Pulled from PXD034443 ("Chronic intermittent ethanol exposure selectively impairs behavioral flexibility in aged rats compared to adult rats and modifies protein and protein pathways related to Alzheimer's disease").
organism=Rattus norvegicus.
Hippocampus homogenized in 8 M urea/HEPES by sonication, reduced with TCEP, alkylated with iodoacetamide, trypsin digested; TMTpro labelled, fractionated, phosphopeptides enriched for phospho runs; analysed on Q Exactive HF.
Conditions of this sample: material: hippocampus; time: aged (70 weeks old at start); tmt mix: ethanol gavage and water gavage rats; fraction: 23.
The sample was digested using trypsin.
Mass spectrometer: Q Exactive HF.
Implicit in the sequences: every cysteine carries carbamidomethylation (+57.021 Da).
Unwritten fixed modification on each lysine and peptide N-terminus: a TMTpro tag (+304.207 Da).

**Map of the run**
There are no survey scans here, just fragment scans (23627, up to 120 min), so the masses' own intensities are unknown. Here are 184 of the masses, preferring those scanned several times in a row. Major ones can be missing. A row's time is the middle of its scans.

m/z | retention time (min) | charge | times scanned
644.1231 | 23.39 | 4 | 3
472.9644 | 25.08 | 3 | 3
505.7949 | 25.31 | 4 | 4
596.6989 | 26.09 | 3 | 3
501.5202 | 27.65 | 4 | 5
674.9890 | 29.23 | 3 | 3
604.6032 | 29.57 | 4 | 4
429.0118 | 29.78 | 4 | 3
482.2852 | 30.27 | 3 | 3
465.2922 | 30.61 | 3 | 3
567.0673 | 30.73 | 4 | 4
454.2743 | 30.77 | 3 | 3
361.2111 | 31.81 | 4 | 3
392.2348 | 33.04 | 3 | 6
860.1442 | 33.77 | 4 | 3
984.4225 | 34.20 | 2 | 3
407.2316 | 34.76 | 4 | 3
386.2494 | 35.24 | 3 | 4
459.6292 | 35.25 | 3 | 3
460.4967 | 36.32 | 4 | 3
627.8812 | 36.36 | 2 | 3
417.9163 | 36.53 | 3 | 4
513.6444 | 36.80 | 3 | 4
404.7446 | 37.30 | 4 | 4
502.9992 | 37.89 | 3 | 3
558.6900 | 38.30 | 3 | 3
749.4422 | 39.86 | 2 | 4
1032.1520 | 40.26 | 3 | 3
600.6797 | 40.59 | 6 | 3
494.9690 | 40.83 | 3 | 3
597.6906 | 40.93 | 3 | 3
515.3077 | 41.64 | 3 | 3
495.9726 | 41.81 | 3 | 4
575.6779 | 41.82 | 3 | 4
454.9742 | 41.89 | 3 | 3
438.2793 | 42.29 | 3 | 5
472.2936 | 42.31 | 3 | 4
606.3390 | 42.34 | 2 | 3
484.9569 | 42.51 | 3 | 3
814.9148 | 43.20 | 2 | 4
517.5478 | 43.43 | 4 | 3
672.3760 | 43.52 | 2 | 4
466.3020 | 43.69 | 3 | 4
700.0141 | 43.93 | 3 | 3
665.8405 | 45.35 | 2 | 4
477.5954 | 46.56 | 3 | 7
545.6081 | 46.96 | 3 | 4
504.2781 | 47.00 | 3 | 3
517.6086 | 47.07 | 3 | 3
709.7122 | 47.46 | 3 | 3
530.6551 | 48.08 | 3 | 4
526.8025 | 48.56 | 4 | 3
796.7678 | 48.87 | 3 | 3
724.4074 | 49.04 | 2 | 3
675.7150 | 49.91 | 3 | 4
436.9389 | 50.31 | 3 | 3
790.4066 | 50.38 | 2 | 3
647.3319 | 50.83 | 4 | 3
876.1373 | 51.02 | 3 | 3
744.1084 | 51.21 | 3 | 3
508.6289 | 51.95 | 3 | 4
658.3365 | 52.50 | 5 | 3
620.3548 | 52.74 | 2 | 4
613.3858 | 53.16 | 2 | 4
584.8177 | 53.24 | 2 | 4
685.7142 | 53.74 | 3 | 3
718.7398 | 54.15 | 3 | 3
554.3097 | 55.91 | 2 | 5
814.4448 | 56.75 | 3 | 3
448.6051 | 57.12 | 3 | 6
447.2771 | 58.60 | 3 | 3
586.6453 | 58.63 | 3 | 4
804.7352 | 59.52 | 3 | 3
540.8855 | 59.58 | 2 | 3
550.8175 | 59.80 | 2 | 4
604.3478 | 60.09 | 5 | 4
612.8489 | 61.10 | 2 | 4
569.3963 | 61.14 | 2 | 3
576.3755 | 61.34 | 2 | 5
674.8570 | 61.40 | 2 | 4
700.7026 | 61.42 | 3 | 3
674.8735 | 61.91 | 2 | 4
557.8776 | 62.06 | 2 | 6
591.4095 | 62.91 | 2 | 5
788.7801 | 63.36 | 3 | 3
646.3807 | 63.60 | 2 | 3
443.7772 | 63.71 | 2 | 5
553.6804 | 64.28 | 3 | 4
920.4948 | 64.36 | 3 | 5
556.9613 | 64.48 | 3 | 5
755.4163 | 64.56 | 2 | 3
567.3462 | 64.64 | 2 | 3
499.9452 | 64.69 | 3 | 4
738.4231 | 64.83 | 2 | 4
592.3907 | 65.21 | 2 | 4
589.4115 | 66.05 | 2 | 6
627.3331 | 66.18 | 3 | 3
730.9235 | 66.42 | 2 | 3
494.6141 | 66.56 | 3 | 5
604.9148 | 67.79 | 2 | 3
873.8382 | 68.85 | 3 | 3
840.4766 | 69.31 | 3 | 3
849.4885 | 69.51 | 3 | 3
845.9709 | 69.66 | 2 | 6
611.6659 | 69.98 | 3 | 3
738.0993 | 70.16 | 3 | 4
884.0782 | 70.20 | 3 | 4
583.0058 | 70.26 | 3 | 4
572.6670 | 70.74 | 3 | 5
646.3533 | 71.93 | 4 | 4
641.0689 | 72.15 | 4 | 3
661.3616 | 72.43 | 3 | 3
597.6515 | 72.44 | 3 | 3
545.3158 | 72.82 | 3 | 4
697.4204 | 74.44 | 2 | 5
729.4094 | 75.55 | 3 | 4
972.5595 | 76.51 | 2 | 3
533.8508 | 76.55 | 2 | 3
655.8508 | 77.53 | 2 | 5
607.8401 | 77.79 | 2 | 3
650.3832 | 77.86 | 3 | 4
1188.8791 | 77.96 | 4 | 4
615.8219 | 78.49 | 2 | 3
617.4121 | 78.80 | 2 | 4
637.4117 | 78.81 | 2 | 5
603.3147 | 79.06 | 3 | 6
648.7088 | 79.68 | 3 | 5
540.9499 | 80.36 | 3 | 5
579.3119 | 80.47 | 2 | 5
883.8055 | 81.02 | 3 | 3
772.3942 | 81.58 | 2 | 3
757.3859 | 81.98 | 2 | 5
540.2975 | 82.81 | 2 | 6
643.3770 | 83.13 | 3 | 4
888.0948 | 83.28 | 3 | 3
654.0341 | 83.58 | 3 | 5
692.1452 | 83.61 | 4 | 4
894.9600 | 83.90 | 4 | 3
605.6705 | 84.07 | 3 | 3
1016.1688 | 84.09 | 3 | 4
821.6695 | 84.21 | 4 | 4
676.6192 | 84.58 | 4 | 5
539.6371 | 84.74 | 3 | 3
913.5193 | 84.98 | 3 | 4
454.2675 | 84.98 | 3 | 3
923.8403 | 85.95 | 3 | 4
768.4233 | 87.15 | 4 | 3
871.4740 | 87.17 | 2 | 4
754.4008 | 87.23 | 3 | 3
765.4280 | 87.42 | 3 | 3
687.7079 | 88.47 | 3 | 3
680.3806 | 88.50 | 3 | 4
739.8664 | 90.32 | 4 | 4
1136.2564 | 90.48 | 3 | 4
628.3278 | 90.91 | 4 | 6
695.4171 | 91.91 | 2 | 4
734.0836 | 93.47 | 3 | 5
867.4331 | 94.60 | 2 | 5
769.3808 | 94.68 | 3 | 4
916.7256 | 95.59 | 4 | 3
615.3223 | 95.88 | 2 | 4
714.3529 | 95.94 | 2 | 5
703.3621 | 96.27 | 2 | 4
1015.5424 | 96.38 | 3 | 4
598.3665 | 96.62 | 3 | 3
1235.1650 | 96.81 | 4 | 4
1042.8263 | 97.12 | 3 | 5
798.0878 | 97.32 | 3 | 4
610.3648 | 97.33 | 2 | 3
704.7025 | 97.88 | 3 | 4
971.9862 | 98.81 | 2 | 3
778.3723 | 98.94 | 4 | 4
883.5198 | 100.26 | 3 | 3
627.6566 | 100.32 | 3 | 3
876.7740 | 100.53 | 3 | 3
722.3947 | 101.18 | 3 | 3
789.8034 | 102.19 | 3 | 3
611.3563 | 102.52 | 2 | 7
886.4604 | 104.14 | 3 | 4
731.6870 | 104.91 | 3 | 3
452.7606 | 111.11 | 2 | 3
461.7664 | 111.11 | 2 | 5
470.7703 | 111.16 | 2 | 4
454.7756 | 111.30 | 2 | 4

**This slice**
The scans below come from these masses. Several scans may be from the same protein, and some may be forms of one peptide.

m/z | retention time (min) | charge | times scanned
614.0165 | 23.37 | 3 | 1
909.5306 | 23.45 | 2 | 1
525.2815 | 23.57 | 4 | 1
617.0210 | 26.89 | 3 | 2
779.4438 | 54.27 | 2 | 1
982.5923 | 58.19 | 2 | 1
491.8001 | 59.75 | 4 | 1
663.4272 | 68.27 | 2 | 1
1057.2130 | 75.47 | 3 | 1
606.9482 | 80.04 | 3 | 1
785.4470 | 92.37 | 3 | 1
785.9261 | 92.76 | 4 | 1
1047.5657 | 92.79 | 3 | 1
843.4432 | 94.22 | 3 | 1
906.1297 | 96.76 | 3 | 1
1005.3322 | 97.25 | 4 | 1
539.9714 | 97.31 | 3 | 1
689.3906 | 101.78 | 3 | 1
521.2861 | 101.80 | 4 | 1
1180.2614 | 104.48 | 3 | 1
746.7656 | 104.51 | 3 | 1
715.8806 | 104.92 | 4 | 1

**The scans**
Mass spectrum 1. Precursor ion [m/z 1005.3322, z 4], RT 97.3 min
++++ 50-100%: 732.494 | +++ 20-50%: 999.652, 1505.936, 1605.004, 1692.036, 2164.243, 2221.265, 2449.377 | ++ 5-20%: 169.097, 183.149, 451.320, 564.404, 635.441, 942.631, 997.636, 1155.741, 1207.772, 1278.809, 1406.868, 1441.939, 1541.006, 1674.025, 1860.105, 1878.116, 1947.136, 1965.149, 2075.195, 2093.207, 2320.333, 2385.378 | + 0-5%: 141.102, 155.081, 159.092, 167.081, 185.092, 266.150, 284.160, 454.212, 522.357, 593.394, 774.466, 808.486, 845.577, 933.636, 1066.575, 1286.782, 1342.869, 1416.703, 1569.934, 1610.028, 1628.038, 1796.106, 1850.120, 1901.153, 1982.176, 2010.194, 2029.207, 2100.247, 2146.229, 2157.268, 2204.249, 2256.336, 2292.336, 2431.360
Best match: M[Oxidation]LKPLAQVVSWSQAGVEPSVMGVGPIPAIK
Certainty: strong
Close rivals: LM[Oxidation]KPLAQVVSWSQAGVEPSVMGVGPIPAIK - very weak
Assignments for the leading candidate:
m/z 141.102: PA-CO internal
m/z 155.081: GP internal
m/z 159.092: imm. W
m/z 167.081: PS-H2O internal
m/z 169.097: PA internal
m/z 185.092: PS internal
m/z 266.150: PSV-H2O internal
m/z 284.160: PSV internal
m/z 451.320: y1
m/z 564.404: y2
m/z 635.441: y3
m/z 732.494: y4
m/z 845.577: y5
m/z 933.636: b3-CH4SO
m/z 942.631: y6
m/z 997.636: b3
m/z 999.652: y7
m/z 1155.741: y9
m/z 1207.772: b5
m/z 1278.809: b6
m/z 1286.782: y10
m/z 1342.869: b7-CH4SO
m/z 1406.868: b7
m/z 1441.939: b8-CH4SO
m/z 1505.936: b8
m/z 1541.006: b9-CH4SO
m/z 1569.934: y13
m/z 1605.004: b9
m/z 1628.038: b10-CH4SO
m/z 1674.025: b10-H2O
m/z 1692.036: b10
m/z 1850.120: a11
m/z 1860.105: b11-H2O
m/z 1878.116: b11
m/z 1901.153: b12-CH4SO
m/z 1947.136: b12-H2O
m/z 1965.149: b12
m/z 2029.207: b13-CH4SO
m/z 2075.195: b13-H2O
m/z 2093.207: b13
m/z 2100.247: b14-CH4SO
m/z 2146.229: b14-H2O
m/z 2157.268: b15-CH4SO
m/z 2164.243: b14
m/z 2204.249: b15-NH3
m/z 2221.265: b15
m/z 2256.336: b16-CH4SO
m/z 2292.336: a16
m/z 2320.333: b16
m/z 2385.378: b17-CH4SO
m/z 2431.360: b17-H2O
m/z 2449.377: b17

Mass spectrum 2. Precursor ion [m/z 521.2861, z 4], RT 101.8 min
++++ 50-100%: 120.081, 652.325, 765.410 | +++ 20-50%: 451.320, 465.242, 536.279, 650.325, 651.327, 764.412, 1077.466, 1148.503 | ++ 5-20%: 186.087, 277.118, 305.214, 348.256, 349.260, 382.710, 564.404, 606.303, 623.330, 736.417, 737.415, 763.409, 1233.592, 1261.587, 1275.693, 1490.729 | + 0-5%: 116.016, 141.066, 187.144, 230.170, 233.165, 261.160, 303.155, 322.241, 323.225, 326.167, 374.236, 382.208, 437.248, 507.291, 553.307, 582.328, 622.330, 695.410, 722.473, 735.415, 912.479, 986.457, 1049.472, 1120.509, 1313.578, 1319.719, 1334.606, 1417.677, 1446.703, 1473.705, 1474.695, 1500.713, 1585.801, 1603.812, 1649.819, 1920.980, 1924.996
Best match: CANLFEALVGTLK + a calcium ion in place of two protons (+37.947 Da) (site open)
Certainty: strong
Assignments:
m/z 120.081: imm. F
m/z 186.087: AN internal
m/z 233.165: LF-CO internal
m/z 261.160: LF internal
m/z 305.214: intact tag
m/z 437.248: a1
m/z 451.320: y1
m/z 465.242: b1
m/z 536.279: b2
m/z 564.404: y2
m/z 622.330: a3
m/z 650.325: b3
m/z 722.473: y4
m/z 735.415: a4
m/z 763.409: b4
m/z 765.410: y11-NH3^2
m/z 1049.472: a6
m/z 1077.466: b6
m/z 1120.509: a7
m/z 1148.503: b7
m/z 1233.592: a8
m/z 1261.587: b8
m/z 1319.719: y9
m/z 1417.677: b10
m/z 1500.713: b11-H2O

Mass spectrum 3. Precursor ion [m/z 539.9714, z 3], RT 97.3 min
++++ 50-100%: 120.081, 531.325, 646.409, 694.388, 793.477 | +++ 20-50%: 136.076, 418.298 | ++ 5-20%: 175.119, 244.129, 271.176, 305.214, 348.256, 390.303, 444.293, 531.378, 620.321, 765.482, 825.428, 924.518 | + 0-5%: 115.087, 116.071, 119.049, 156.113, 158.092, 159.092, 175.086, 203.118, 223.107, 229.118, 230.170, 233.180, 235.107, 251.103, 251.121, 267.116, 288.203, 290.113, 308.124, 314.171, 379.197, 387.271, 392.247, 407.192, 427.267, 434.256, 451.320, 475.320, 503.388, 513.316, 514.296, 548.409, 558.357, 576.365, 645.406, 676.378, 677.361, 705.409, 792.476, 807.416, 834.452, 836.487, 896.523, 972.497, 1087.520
Best match: LIDFMYSGVLR
Certainty: very strong
Assignments:
m/z 120.081: imm. F
m/z 136.076: imm. Y
m/z 158.092: y1-NH3
m/z 175.119: y1
m/z 223.107: YS-CO internal
m/z 229.118: ID internal
m/z 244.129: SGV internal
m/z 251.103: YS internal
m/z 271.176: y2-NH3
m/z 288.203: y2
m/z 290.113: YSG-H2O internal
m/z 305.214: intact tag
m/z 308.124: YSG internal
m/z 387.271: y3
m/z 390.303: a1
m/z 407.192: YSGV internal
m/z 418.298: b1
m/z 427.267: y4-NH3
m/z 444.293: y4
m/z 503.388: a2
m/z 513.316: y5-H2O
m/z 514.296: y5-NH3
m/z 531.325: y5
m/z 531.378: b2
m/z 646.409: b3
m/z 676.378: y6-H2O
m/z 677.361: y6-NH3
m/z 694.388: y6
m/z 765.482: a4
m/z 793.477: b4
m/z 807.416: y7-H2O
m/z 825.428: y7
m/z 896.523: a5
m/z 924.518: b5
m/z 972.497: y8
m/z 1087.520: y9

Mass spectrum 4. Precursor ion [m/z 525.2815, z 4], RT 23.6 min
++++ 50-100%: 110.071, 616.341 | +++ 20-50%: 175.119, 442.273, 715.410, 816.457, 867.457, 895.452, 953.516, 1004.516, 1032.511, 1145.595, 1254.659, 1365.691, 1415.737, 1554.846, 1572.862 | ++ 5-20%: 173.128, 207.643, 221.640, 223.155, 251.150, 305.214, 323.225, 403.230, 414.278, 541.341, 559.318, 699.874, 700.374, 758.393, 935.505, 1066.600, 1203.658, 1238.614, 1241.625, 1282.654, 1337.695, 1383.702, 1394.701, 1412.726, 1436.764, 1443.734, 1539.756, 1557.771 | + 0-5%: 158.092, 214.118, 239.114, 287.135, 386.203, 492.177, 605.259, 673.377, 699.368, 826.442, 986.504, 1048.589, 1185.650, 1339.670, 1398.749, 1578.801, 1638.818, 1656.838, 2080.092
Best match: HVCGHHLHTVGGVVER
Certainty: very strong
Assignments:
m/z 110.071: imm. H
m/z 158.092: y1-NH3
m/z 175.119: y1
m/z 214.118: VGG internal
m/z 221.640: b1^2
m/z 223.155: HL-CO internal
m/z 239.114: HT internal
m/z 251.150: HL internal
m/z 287.135: y2-NH3
m/z 305.214: intact tag
m/z 386.203: y3-NH3
m/z 403.230: y3
m/z 414.278: a1
m/z 442.273: b1
m/z 492.177: CGHH internal
m/z 541.341: b2
m/z 559.318: y5
m/z 616.341: y6
m/z 673.377: a3
m/z 699.368: y13^2
m/z 715.410: y7
m/z 758.393: b4
m/z 816.457: y8
m/z 867.457: a5
m/z 895.452: b5
m/z 935.505: y9-H2O
m/z 953.516: y9
m/z 1004.516: a6
m/z 1032.511: b6
m/z 1048.589: y10-H2O
m/z 1066.600: y10
m/z 1145.595: b7
m/z 1185.650: y11-H2O
m/z 1203.658: y11
m/z 1254.659: a8
m/z 1282.654: b8
m/z 1365.691: b9-H2O
m/z 1383.702: b9
m/z 1539.756: y14-H2O
m/z 1557.771: y14
m/z 1578.801: b12-H2O
m/z 1638.818: y15-H2O
m/z 1656.838: y15

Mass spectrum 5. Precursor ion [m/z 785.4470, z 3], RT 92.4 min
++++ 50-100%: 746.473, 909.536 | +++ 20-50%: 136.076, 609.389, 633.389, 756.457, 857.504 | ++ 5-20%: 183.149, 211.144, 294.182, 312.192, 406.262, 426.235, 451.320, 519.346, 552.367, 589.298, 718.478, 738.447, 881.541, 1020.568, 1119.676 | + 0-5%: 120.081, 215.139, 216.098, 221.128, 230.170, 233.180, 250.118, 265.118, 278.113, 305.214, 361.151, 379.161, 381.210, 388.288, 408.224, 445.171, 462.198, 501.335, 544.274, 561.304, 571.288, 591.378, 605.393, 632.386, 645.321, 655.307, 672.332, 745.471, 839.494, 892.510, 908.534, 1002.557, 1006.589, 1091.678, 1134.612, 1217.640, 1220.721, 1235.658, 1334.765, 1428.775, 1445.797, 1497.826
Best match: TINLYPLTNYTFGTK
Certainty: very strong
Assignments:
m/z 120.081: imm. F
m/z 136.076: imm. Y
m/z 183.149: PL-CO internal
m/z 211.144: PL internal
m/z 215.139: LT internal
m/z 216.098: TN internal
m/z 250.118: NY-CO internal
m/z 265.118: YT internal
m/z 278.113: NY internal
m/z 294.182: PLT-H2O internal
m/z 305.214: intact tag
m/z 312.192: PLT internal
m/z 361.151: TNY-H2O internal
m/z 379.161: TNY internal
m/z 406.262: b1
m/z 426.235: PLTN internal
m/z 451.320: y1
m/z 501.335: b2-H2O
m/z 519.346: b2
m/z 552.367: y2
m/z 589.298: PLTNY internal
m/z 591.378: y3-H2O
m/z 605.393: a3
m/z 609.389: y3
m/z 633.389: b3
m/z 718.478: a4
m/z 738.447: y4-H2O
m/z 746.473: b4
m/z 756.457: y4
m/z 839.494: y5-H2O
m/z 857.504: y5
m/z 881.541: a5
m/z 892.510: b5-NH3
m/z 909.536: b5
m/z 1002.557: y6-H2O
m/z 1006.589: b6
m/z 1020.568: y6
m/z 1091.678: a7
m/z 1119.676: b7
m/z 1134.612: y7
m/z 1217.640: y8-H2O
m/z 1220.721: b8
m/z 1235.658: y8
m/z 1334.765: b9
m/z 1428.775: y10-NH3
m/z 1445.797: y10
m/z 1497.826: b10

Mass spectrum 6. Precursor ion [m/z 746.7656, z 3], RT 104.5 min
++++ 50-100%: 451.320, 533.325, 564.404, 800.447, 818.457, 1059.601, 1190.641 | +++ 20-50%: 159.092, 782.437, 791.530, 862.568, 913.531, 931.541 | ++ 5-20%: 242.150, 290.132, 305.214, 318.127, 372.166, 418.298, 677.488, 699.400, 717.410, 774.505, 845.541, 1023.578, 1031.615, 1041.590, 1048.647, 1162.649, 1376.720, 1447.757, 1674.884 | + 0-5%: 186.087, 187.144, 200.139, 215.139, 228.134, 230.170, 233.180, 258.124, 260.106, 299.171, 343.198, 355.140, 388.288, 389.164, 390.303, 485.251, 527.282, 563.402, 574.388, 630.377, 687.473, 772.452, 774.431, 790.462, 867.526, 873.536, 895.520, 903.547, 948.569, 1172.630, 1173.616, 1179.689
Best match: IDPSTLQMWANILK
Certainty: very strong
Assignments:
m/z 159.092: imm. W
m/z 186.087: AN internal
m/z 187.144: TL-CO internal
m/z 200.139: NI-CO internal
m/z 215.139: TL internal
m/z 228.134: NI internal
m/z 242.150: LQ internal
m/z 258.124: WA internal
m/z 260.106: QM internal
m/z 290.132: MW-CO internal
m/z 299.171: ANI internal
m/z 305.214: intact tag
m/z 318.127: MW internal
m/z 343.198: TLQ internal
m/z 372.166: WAN internal
m/z 389.164: MWA internal
m/z 390.303: a1
m/z 418.298: b1
m/z 451.320: y1
m/z 485.251: WANI internal
m/z 527.282: PSTLQ internal
m/z 533.325: b2
m/z 564.404: y2
m/z 630.377: b3
m/z 677.488: y3
m/z 699.400: b4-H2O
m/z 717.410: b4
m/z 774.505: y4-NH3
m/z 790.462: a5
m/z 791.530: y4
m/z 800.447: b5-H2O
m/z 818.457: b5
m/z 845.541: y5-NH3
m/z 862.568: y5
m/z 903.547: a6
m/z 913.531: b6-H2O
m/z 931.541: b6
m/z 1031.615: y6-NH3
m/z 1041.590: b7-H2O
m/z 1048.647: y6
m/z 1059.601: b7
m/z 1162.649: a8
m/z 1172.630: b8-H2O
m/z 1173.616: b8-NH3
m/z 1179.689: y7
m/z 1190.641: b8
m/z 1376.720: b9
m/z 1447.757: b10
m/z 1674.884: b12

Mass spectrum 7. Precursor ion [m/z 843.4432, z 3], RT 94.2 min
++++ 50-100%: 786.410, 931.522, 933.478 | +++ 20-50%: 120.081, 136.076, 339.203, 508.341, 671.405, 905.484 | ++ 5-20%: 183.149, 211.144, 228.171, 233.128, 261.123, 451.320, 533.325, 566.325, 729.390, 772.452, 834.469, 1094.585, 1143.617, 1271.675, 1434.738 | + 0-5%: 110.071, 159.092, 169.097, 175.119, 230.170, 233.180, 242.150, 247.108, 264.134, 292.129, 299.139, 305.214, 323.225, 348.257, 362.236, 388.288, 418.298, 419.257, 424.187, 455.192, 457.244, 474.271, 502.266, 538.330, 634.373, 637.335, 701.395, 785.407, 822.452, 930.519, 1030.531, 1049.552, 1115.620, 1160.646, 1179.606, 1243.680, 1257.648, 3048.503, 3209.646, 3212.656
Best match: GGFYGFPLQYYPYYGK
Certainty: very strong
Assignments:
m/z 120.081: imm. F
m/z 136.076: imm. Y
m/z 183.149: PL-CO internal
m/z 211.144: PL internal
m/z 233.128: YP-CO internal
m/z 242.150: LQ internal
m/z 261.123: YP internal
m/z 264.134: QY-CO internal
m/z 292.129: QY internal
m/z 305.214: intact tag
m/z 339.203: PLQ internal
m/z 362.236: b1
m/z 419.257: b2
m/z 424.187: YYP internal
m/z 451.320: y1
m/z 455.192: QYY internal
m/z 502.266: PLQY internal
m/z 508.341: y2
m/z 538.330: a3
m/z 566.325: b3
m/z 671.405: y3
m/z 701.395: a4
m/z 729.390: b4
m/z 786.410: b5
m/z 834.469: y4
m/z 905.484: a6
m/z 931.522: y5
m/z 933.478: b6
m/z 1030.531: b7
m/z 1094.585: y6
m/z 1115.620: a8
m/z 1143.617: b8
m/z 1243.680: a9
m/z 1257.648: y7
m/z 1271.675: b9
m/z 1434.738: b10

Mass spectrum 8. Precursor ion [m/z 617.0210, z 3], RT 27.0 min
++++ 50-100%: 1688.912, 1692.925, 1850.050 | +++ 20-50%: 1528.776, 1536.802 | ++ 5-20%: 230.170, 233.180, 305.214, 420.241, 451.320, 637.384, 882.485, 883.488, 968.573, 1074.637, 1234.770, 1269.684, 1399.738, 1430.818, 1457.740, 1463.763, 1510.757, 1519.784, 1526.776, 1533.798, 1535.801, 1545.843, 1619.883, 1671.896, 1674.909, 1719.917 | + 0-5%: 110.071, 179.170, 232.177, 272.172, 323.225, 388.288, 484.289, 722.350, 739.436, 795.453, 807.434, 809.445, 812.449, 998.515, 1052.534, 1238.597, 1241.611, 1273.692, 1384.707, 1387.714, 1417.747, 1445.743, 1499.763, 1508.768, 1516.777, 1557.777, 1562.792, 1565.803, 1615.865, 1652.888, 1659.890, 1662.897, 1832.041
Best match: DKN[Deamidated]SGTGEK
Certainty: moderate
Assignments:
m/z 305.214: intact tag
m/z 420.241: b1
m/z 451.320: y1
m/z 484.289: b3^2
m/z 637.384: y3
m/z 795.453: y5
m/z 882.485: y6
m/z 1269.684: b7

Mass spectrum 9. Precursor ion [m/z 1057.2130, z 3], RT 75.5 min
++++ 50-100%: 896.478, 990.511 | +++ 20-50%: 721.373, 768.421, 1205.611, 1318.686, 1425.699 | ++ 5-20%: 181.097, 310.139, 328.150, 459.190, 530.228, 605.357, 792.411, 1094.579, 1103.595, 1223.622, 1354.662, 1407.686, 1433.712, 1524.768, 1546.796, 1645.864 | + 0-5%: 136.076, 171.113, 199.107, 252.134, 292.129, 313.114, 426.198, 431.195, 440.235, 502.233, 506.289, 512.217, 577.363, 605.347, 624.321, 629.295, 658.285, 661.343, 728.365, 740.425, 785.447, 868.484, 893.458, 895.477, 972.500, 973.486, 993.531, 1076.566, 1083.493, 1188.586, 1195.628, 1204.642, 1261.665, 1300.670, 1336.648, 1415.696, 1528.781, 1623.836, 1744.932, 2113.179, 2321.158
Best match: SNVYQPTEMAVVLN[Deamidated]GGTIPTAPPSHAGR
Certainty: very strong
Assignments:
m/z 136.076: imm. Y
m/z 171.113: AV internal
m/z 181.097: PT-H2O internal
m/z 199.107: PT internal
m/z 292.129: YQ internal
m/z 310.139: PTE-H2O internal
m/z 328.150: PTE internal
m/z 431.195: EMAV internal
m/z 440.235: y4
m/z 459.190: PTEM internal
m/z 506.289: b2
m/z 530.228: PTEMA internal
m/z 577.363: a3
m/z 605.357: b3
m/z 624.321: y6
m/z 629.295: PTEMAV internal
m/z 721.373: y7
m/z 740.425: a4
m/z 768.421: b4
m/z 792.411: y8
m/z 868.484: a5
m/z 893.458: y9
m/z 896.478: b5
m/z 972.500: y10-H2O
m/z 973.486: y10-NH3
m/z 990.511: y10
m/z 993.531: b6
m/z 1076.566: b7-H2O
m/z 1094.579: b7
m/z 1103.595: y11
m/z 1195.628: a8
m/z 1204.642: y12
m/z 1205.611: b8-H2O
m/z 1223.622: b8
m/z 1261.665: y13
m/z 1300.670: y14-H2O
m/z 1318.686: y14
m/z 1336.648: b9-H2O
m/z 1354.662: b9
m/z 1407.686: b10-H2O
m/z 1415.696: y15-H2O
m/z 1425.699: b10
m/z 1433.712: y15
m/z 1524.768: b11
m/z 1528.781: y16-H2O
m/z 1546.796: y16
m/z 1623.836: b12
m/z 1645.864: y17
m/z 1744.932: y18

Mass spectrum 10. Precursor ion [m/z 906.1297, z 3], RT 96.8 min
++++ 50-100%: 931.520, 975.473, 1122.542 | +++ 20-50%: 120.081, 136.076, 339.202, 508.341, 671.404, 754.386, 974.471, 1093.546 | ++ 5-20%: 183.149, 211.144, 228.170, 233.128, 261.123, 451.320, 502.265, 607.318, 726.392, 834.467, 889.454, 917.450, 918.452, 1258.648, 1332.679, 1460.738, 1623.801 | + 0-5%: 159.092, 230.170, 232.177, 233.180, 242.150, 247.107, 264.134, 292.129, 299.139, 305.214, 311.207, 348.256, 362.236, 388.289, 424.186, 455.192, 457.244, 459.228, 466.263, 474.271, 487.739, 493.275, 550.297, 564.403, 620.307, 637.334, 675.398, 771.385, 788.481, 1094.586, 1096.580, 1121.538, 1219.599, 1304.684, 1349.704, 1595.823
Relative to scan 7, this peptide measures about 188.06 Da heavier. Shared peaks include that scan's b1, y1, y2, y3, y4, y5 and y6. Shifted by that mass: scan 7's b2 to 607.318 (b4 here), b3 to 754.386 (b5 here), b4 to 917.450 (b6 here), b5 to 974.471 (b7 here), b6 to 1121.538 (b8 here).
Best match: GMGGFYGFPLQYYPYYGK
Certainty: very strong
Assignments:
m/z 120.081: imm. F
m/z 136.076: imm. Y
m/z 183.149: PL-CO internal
m/z 211.144: PL internal
m/z 233.128: YP-CO internal
m/z 242.150: LQ internal
m/z 261.123: YP internal
m/z 264.134: QY-CO internal
m/z 292.129: QY internal
m/z 305.214: intact tag
m/z 339.202: PLQ internal
m/z 362.236: b1
m/z 424.186: YYP internal
m/z 451.320: y1
m/z 455.192: QYY internal
m/z 466.263: y5^2
m/z 493.275: b2
m/z 502.265: PLQY internal
m/z 508.341: y2
m/z 550.297: b3
m/z 607.318: b4
m/z 671.404: y3
m/z 726.392: a5
m/z 754.386: b5
m/z 834.467: y4
m/z 889.454: a6
m/z 917.450: b6
m/z 931.520: y5
m/z 974.471: b7
m/z 1093.546: a8
m/z 1094.586: y6
m/z 1121.538: b8

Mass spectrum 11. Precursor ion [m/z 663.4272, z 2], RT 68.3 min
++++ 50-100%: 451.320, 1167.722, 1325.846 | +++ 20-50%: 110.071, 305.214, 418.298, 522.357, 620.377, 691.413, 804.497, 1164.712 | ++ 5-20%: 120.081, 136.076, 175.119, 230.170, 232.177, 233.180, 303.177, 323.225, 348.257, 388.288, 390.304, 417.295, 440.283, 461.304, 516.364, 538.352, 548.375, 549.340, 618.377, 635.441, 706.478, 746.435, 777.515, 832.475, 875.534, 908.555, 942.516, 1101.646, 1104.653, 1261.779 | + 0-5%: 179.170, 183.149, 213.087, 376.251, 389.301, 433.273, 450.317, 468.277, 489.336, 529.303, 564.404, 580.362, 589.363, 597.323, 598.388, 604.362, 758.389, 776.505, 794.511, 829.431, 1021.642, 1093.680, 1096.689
Best match: IAMAALK
Certainty: very strong
Assignments:
m/z 305.214: intact tag
m/z 390.304: a1
m/z 418.298: b1
m/z 451.320: y1
m/z 489.336: b2
m/z 564.404: y2
m/z 620.377: b3
m/z 635.441: y3
m/z 691.413: b4
m/z 706.478: y4
m/z 875.534: b6
m/z 908.555: y6
m/z 1325.846: p

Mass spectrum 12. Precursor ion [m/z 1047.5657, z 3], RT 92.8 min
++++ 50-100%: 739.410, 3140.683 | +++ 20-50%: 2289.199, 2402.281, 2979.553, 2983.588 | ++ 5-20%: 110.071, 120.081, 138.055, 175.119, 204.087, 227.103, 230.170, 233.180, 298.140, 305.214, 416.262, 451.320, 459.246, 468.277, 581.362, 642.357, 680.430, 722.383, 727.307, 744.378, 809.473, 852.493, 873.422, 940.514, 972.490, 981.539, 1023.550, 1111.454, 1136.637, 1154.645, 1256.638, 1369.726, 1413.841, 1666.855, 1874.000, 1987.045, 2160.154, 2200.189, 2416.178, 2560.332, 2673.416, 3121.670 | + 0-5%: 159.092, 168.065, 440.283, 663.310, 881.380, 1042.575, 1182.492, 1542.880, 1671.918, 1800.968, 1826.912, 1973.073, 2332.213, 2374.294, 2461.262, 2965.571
Best match: YIVEMTIWEEEKELPPELQR
Certainty: very strong
Assignments:
m/z 159.092: imm. W
m/z 175.119: y1
m/z 227.103: PE internal
m/z 305.214: intact tag
m/z 416.262: y3
m/z 440.283: a1
m/z 468.277: b1
m/z 581.362: b2
m/z 642.357: y5
m/z 680.430: b3
m/z 722.383: y6-NH3
m/z 739.410: y6
m/z 809.473: b4
m/z 852.493: y7
m/z 940.514: b5
m/z 981.539: y8
m/z 1023.550: b6-H2O
m/z 1136.637: b7-H2O
m/z 1154.645: b7
m/z 1413.841: y9
m/z 1542.880: y10
m/z 1671.918: y11
m/z 1800.968: y12
m/z 1987.045: y13
m/z 2160.154: b12
m/z 2289.199: b13
m/z 2332.213: y16
m/z 2374.294: a14
m/z 2402.281: b14
m/z 2461.262: y17
m/z 2560.332: y18
m/z 2673.416: y19
m/z 3140.683: p
Further peaks fit a co-eluting peptide: M[Oxidation]CDPGM[Oxidation]TAFEPEALGNLVEGLDFHR [z=3] - y3 459.246, b3 727.307, y6 744.378, y7 873.422, b5 881.380, y8 972.490, y11 1256.638, y12 1369.726, y15 1666.855

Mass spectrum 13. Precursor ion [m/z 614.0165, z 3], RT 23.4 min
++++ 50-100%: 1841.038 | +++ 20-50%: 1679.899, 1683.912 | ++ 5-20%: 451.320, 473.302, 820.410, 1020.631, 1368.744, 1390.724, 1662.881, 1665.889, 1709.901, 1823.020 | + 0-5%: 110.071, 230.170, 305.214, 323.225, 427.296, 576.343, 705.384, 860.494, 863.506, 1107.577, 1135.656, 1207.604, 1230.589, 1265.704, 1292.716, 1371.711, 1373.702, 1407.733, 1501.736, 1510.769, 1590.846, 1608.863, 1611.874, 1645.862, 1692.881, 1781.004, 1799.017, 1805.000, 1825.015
Best match: RDEDKDK + a sodium ion in place of a proton (+21.982 Da) (site open)
Certainty: weak
Assignments:
m/z 305.214: intact tag
m/z 451.320: y1
m/z 576.343: b2
m/z 705.384: b3
m/z 820.410: b4
m/z 1020.631: y3
m/z 1135.656: y4
m/z 1371.711: b6-H2O

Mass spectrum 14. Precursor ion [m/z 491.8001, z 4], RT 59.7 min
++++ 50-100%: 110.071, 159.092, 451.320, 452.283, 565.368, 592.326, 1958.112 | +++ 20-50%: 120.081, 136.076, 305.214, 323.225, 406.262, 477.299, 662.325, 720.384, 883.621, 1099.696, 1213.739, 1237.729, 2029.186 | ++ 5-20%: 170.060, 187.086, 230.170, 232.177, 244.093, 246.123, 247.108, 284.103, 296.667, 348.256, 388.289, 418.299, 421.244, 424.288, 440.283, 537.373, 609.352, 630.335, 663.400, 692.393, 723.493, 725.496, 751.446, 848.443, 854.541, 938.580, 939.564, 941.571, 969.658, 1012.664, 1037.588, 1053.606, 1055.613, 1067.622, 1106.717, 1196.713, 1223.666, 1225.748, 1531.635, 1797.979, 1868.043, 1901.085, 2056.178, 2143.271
Best match: FIWNSEKK
Certainty: very strong
Assignments:
m/z 120.081: imm. F
m/z 159.092: imm. W
m/z 305.214: intact tag
m/z 424.288: a1
m/z 451.320: y1
m/z 452.283: b1
m/z 537.373: a2
m/z 565.368: b2
m/z 751.446: b3
m/z 883.621: y2
m/z 1012.664: y3
m/z 1099.696: y4
m/z 1196.713: y5-NH3
m/z 1213.739: y5

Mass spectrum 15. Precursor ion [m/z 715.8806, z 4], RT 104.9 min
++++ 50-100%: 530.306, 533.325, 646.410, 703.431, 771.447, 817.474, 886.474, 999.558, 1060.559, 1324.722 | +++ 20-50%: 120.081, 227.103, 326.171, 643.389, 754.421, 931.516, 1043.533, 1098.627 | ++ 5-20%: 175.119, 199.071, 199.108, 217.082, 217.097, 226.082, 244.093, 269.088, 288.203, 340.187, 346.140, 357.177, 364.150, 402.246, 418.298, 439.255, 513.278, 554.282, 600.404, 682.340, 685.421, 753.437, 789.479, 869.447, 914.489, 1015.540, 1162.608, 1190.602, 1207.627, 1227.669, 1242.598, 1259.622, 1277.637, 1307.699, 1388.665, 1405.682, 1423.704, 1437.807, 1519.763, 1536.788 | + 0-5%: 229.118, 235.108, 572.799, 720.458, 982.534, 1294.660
Best match: LDLGNNEFSELPEVLDQIQNLR
Certainty: very strong
Assignments:
m/z 120.081: imm. F
m/z 175.119: y1
m/z 199.071: SE-H2O internal
m/z 199.108: PE-CO internal
m/z 217.082: SE internal
m/z 217.097: FS-H2O internal
m/z 226.082: NE-H2O internal
m/z 227.103: PE internal
m/z 229.118: DL internal
m/z 235.108: FS internal
m/z 244.093: NE internal
m/z 288.203: y2
m/z 326.171: PEV internal
m/z 340.187: ELP internal
m/z 346.140: EFS-H2O internal
m/z 357.177: LDQ internal
m/z 364.150: EFS internal
m/z 402.246: y3
m/z 418.298: b1
m/z 439.255: LPEV internal
m/z 513.278: y4-NH3
m/z 530.306: y4
m/z 533.325: b2
m/z 554.282: PEVLD internal
m/z 643.389: y5
m/z 646.410: b3
m/z 682.340: PEVLDQ internal
m/z 685.421: b4-H2O
m/z 703.431: b4
m/z 754.421: y6-NH3
m/z 771.447: y6
m/z 789.479: a5
m/z 817.474: b5
m/z 869.447: y7-NH3
m/z 886.474: y7
m/z 914.489: b6-NH3
m/z 931.516: b6
m/z 982.534: y8-NH3
m/z 999.558: y8
m/z 1043.533: b7-NH3
m/z 1060.559: b7
m/z 1098.627: y9
m/z 1190.602: b8-NH3
m/z 1207.627: b8
m/z 1227.669: y10
m/z 1277.637: b9-NH3
m/z 1294.660: b9
m/z 1307.699: y11-NH3
m/z 1324.722: y11
m/z 1405.682: b10-H2O
m/z 1423.704: b10
m/z 1437.807: y12
m/z 1519.763: b11-NH3
m/z 1536.788: b11

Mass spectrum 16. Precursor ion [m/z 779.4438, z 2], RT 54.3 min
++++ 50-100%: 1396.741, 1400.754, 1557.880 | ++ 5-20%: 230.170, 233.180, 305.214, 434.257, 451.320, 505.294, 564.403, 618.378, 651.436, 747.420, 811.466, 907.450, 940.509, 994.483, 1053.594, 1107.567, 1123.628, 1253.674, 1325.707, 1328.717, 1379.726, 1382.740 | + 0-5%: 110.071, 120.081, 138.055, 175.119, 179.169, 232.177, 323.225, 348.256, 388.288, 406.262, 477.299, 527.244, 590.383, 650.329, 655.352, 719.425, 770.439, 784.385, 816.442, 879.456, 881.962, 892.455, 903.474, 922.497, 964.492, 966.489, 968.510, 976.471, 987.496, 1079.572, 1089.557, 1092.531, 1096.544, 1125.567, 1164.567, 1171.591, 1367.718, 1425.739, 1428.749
Best match: EALECSLK
Certainty: very strong
Assignments:
m/z 305.214: intact tag
m/z 406.262: a1
m/z 434.257: b1
m/z 451.320: y1
m/z 477.299: a2
m/z 505.294: b2
m/z 564.403: y2
m/z 590.383: a3
m/z 618.378: b3
m/z 651.436: y3
m/z 719.425: a4
m/z 747.420: b4
m/z 770.439: p-H2O^2
m/z 811.466: y4
m/z 879.456: a5
m/z 907.450: b5
m/z 922.497: y5-H2O
m/z 940.509: y5
m/z 966.489: a6
m/z 976.471: b6-H2O
m/z 994.483: b6
m/z 1053.594: y6
m/z 1079.572: a7
m/z 1089.557: b7-H2O
m/z 1107.567: b7
m/z 1557.880: p

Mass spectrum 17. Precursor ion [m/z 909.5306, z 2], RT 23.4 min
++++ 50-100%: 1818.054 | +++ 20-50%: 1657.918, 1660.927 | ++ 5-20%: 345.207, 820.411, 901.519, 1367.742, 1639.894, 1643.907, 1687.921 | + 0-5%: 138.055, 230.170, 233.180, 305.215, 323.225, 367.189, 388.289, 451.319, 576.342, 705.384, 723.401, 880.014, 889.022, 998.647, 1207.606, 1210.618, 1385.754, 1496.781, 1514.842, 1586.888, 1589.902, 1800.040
Best match: RDEDKDK
Certainty: strong
Assignments:
m/z 305.215: intact tag
m/z 451.319: y1
m/z 576.342: b2
m/z 705.384: b3
m/z 820.411: b4
m/z 998.647: y3
m/z 1367.742: b6
m/z 1818.054: p

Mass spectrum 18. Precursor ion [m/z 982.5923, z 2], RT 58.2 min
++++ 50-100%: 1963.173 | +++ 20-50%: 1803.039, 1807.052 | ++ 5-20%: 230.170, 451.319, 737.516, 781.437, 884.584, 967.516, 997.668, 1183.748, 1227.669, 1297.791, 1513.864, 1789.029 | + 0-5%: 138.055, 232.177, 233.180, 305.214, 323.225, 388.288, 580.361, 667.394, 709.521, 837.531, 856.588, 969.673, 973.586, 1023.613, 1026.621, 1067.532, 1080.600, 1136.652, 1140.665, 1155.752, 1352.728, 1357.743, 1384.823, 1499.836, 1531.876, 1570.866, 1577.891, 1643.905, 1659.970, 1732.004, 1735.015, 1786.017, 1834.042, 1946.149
Best match: KFIWNSEK
Certainty: very strong
Assignments:
m/z 305.214: intact tag
m/z 451.319: y1
m/z 580.361: y2
m/z 667.394: y3
m/z 709.521: a1
m/z 737.516: b1
m/z 781.437: y4
m/z 856.588: a2
m/z 884.584: b2
m/z 967.516: y5
m/z 969.673: a3
m/z 973.586: p-H2O^2
m/z 997.668: b3
m/z 1080.600: y6
m/z 1155.752: a4
m/z 1183.748: b4
m/z 1227.669: y7
m/z 1297.791: b5
m/z 1384.823: b6
m/z 1513.864: b7

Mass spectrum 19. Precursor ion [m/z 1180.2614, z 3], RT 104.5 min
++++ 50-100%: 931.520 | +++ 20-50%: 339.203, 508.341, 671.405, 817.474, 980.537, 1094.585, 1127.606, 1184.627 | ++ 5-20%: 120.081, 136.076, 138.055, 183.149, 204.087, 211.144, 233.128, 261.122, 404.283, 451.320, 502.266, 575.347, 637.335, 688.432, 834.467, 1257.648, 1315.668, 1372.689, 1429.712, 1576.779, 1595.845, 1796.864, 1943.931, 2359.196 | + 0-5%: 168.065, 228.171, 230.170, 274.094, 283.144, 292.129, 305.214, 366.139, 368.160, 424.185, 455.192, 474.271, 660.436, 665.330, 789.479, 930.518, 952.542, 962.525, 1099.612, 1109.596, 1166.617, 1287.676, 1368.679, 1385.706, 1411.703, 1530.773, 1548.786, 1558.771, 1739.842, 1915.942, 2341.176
Against scan 10, this peptide measures about 822.40 Da heavier. The peaks in common include that scan's y1, y2, y3, y4, y5 and y6. Shifted by that mass: scan 10's b1 to 1184.627 (b8 here), b2 to 1315.668 (b9 here), b3 to 1372.689 (b10 here), b4 to 1429.712 (b11 here), b5 to 1576.779 (b12 here).
Best match: VGNIEYFGMGGFYGFPLQYYPYYGK
Certainty: very strong
Assignments:
m/z 120.081: imm. F
m/z 136.076: imm. Y
m/z 183.149: PL-CO internal
m/z 211.144: PL internal
m/z 233.128: YP-CO internal
m/z 261.122: YP internal
m/z 292.129: QY internal
m/z 305.214: intact tag
m/z 339.203: PLQ internal
m/z 368.160: YFG internal
m/z 404.283: b1
m/z 424.185: YYP internal
m/z 451.320: y1
m/z 455.192: QYY internal
m/z 502.266: PLQY internal
m/z 508.341: y2
m/z 575.347: b3
m/z 660.436: a4
m/z 665.330: PLQYY internal
m/z 671.405: y3
m/z 688.432: b4
m/z 789.479: a5
m/z 817.474: b5
m/z 834.467: y4
m/z 931.520: y5
m/z 952.542: a6
m/z 962.525: b6-H2O
m/z 980.537: b6
m/z 1094.585: y6
m/z 1099.612: a7
m/z 1109.596: b7-H2O
m/z 1127.606: b7
m/z 1166.617: b8-H2O
m/z 1184.627: b8
m/z 1257.648: y7
m/z 1287.676: a9
m/z 1315.668: b9
m/z 1368.679: y8-NH3
m/z 1372.689: b10
m/z 1385.706: y8
m/z 1411.703: b11-H2O
m/z 1429.712: b11
m/z 1548.786: a12
m/z 1558.771: b12-H2O
m/z 1576.779: b12
m/z 1595.845: y10
m/z 1739.842: b13
m/z 1796.864: b14
m/z 1915.942: a15
m/z 1943.931: b15

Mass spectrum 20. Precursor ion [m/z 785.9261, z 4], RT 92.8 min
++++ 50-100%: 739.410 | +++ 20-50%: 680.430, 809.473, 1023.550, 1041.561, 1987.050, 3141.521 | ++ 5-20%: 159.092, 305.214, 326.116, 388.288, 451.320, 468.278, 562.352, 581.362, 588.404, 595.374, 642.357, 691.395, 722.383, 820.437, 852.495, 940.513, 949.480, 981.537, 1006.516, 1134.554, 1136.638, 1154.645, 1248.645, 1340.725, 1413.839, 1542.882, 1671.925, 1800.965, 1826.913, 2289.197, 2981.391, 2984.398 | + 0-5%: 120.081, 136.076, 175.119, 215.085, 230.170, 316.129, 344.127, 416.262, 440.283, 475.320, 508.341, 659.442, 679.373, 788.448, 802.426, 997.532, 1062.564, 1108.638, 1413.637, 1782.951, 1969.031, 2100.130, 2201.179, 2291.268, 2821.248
The same neutral mass as scan 12, in a different charge state and at about the same time. Recurring here: scan 12's y6, y7, y8, y9, y10, y11, y12 and y13.
Best match: YIVEMTIWEEEKELPPELQR
Certainty: very strong
Assignments:
m/z 136.076: imm. Y
m/z 159.092: imm. W
m/z 175.119: y1
m/z 305.214: intact tag
m/z 316.129: WE internal
m/z 416.262: y3
m/z 440.283: a1
m/z 468.278: b1
m/z 562.352: EK internal
m/z 581.362: b2
m/z 642.357: y5
m/z 680.430: b3
m/z 691.395: EEK internal
m/z 722.383: y6-NH3
m/z 739.410: y6
m/z 809.473: b4
m/z 820.437: EEEK internal
m/z 852.495: y7
m/z 940.513: b5
m/z 981.537: y8
m/z 1023.550: b6-H2O
m/z 1041.561: b6
m/z 1136.638: b7-H2O
m/z 1154.645: b7
m/z 1340.725: b8
m/z 1413.839: y9
m/z 1542.882: y10
m/z 1671.925: y11
m/z 1782.951: y12-H2O
m/z 1800.965: y12
m/z 1969.031: y13-H2O
m/z 1987.050: y13
m/z 2100.130: y14
m/z 2201.179: y15
m/z 2289.197: b13

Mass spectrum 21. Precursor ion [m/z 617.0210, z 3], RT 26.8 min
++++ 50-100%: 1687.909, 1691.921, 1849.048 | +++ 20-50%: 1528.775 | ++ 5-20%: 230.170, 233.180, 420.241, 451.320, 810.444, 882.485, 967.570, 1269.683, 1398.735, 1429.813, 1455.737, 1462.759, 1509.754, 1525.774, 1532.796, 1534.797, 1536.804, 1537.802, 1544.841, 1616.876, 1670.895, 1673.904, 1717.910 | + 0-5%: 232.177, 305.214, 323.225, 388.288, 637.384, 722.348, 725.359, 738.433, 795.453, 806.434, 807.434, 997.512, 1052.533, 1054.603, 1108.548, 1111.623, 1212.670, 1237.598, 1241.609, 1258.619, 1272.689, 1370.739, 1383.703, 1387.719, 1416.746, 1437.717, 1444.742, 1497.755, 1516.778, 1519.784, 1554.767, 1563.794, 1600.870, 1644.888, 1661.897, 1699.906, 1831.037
Best match: DKN[Deamidated]SGTGEK
Certainty: strong
Assignments:
m/z 305.214: intact tag
m/z 420.241: b1
m/z 451.320: y1
m/z 637.384: y3
m/z 738.433: y4
m/z 795.453: y5
m/z 882.485: y6
m/z 967.570: b3
m/z 997.512: y7
m/z 1054.603: b4
m/z 1111.623: b5
m/z 1212.670: b6
m/z 1269.683: b7
m/z 1370.739: a8
m/z 1398.735: b8
m/z 1429.813: y8
m/z 1849.048: p

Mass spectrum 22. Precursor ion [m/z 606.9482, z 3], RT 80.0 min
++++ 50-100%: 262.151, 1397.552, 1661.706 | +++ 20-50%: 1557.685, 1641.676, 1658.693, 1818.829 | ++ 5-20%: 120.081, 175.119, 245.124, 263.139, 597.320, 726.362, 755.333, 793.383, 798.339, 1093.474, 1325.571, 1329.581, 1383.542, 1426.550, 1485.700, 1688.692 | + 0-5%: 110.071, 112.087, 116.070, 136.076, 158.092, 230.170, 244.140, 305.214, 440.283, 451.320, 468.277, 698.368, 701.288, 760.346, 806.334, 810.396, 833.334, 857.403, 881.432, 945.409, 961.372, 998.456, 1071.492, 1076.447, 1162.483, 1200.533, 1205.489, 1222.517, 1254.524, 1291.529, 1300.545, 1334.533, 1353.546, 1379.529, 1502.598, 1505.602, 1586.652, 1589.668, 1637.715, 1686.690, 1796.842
Best match: unassigned

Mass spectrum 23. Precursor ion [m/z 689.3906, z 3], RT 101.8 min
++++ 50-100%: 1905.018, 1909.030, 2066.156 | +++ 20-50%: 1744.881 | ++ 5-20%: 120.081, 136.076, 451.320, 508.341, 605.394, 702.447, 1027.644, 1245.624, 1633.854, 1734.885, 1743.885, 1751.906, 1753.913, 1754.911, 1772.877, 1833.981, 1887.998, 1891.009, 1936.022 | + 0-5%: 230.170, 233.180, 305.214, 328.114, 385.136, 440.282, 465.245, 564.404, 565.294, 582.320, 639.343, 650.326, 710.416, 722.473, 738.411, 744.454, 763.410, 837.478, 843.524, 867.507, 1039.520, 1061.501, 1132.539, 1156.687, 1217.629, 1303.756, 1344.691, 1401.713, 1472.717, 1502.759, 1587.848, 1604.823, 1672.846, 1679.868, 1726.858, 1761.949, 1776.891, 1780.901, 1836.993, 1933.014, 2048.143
Best match: CANLFEALVGTLK with a sodium ion in place of a proton (+21.982 Da) (unlocalised)
Certainty: weak
Assignments:
m/z 120.081: imm. F
m/z 305.214: intact tag
m/z 451.320: y1
m/z 465.245: b1
m/z 564.404: y2
m/z 650.326: b3
m/z 722.473: y4
m/z 763.410: b4
m/z 1061.501: b6
m/z 1132.539: b7
m/z 1156.687: y8
m/z 1217.629: a8
m/z 1245.624: b8
m/z 1303.756: y9
m/z 1344.691: b9
m/z 1401.713: b10
m/z 1502.759: b11
m/z 2066.156: p

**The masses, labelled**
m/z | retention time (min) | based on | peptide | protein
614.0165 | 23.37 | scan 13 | RDEDKDK and a sodium ion in place of a proton (+21.982 Da), position not fixed by the fragments (only a guess) | Atp1b1, if the peptide is right
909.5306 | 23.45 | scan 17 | RDEDKDK | Atp1b1
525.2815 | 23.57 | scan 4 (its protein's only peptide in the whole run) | HVCGHHLHTVGGVVER | Rell1 (rests on one peptide)
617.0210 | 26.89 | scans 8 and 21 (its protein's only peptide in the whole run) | DKN[Deamidated]SGTGEK | Myef2 (rests on one peptide)
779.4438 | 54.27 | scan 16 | EALECSLK | Atp13a1
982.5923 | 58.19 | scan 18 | KFIWNSEK | Atp1b1
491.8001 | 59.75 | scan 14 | FIWNSEKK | Atp1b1
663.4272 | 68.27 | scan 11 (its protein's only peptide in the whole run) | IAMAALK | Dnahc5 (rests on one peptide)
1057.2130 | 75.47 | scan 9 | SNVYQPTEMAVVLN[Deamidated]GGTIPTAPPSHAGR | Gprc5b
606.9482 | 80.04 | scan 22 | unassigned | -
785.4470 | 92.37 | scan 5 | TINLYPLTNYTFGTK | Nudt21
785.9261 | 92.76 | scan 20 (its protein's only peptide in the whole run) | YIVEMTIWEEEKELPPELQR | Ubr1 (rests on one peptide)
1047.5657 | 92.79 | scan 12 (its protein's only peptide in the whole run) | YIVEMTIWEEEKELPPELQR | Ubr1 (rests on one peptide)
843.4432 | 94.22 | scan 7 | GGFYGFPLQYYPYYGK | Atp1b1
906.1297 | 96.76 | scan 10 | GMGGFYGFPLQYYPYYGK | Atp1b1
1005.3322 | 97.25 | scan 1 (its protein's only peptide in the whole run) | M[Oxidation]LKPLAQVVSWSQAGVEPSVMGVGPIPAIK | Acat2 (rests on one peptide)
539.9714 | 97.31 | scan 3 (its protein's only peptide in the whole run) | LIDFMYSGVLR | Zbtb20 (rests on one peptide)
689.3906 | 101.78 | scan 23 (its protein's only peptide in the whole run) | CANLFEALVGTLK with a sodium ion in place of a proton (+21.982 Da) (unlocalised) (only a guess) | Abracl, if the peptide is right (rests on one peptide)
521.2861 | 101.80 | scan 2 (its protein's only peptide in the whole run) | CANLFEALVGTLK plus a calcium ion in place of two protons (+37.947 Da), site not determined | Abracl (rests on one peptide)
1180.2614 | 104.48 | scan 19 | VGNIEYFGMGGFYGFPLQYYPYYGK | Atp1b1
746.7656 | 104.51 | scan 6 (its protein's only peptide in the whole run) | IDPSTLQMWANILK | Ogt (rests on one peptide)
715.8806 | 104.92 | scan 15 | LDLGNNEFSELPEVLDQIQNLR | Lrrc7

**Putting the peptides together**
- Scans 7, 10, 14, 17, 18 and 19: 6 peptides of Sodium/potassium-transporting ATPase subunit beta-1 (Atp1b1, P07340). These scans cover residues 14-22 and 218-249 of its 304 residues. Scan 13 may belong here too.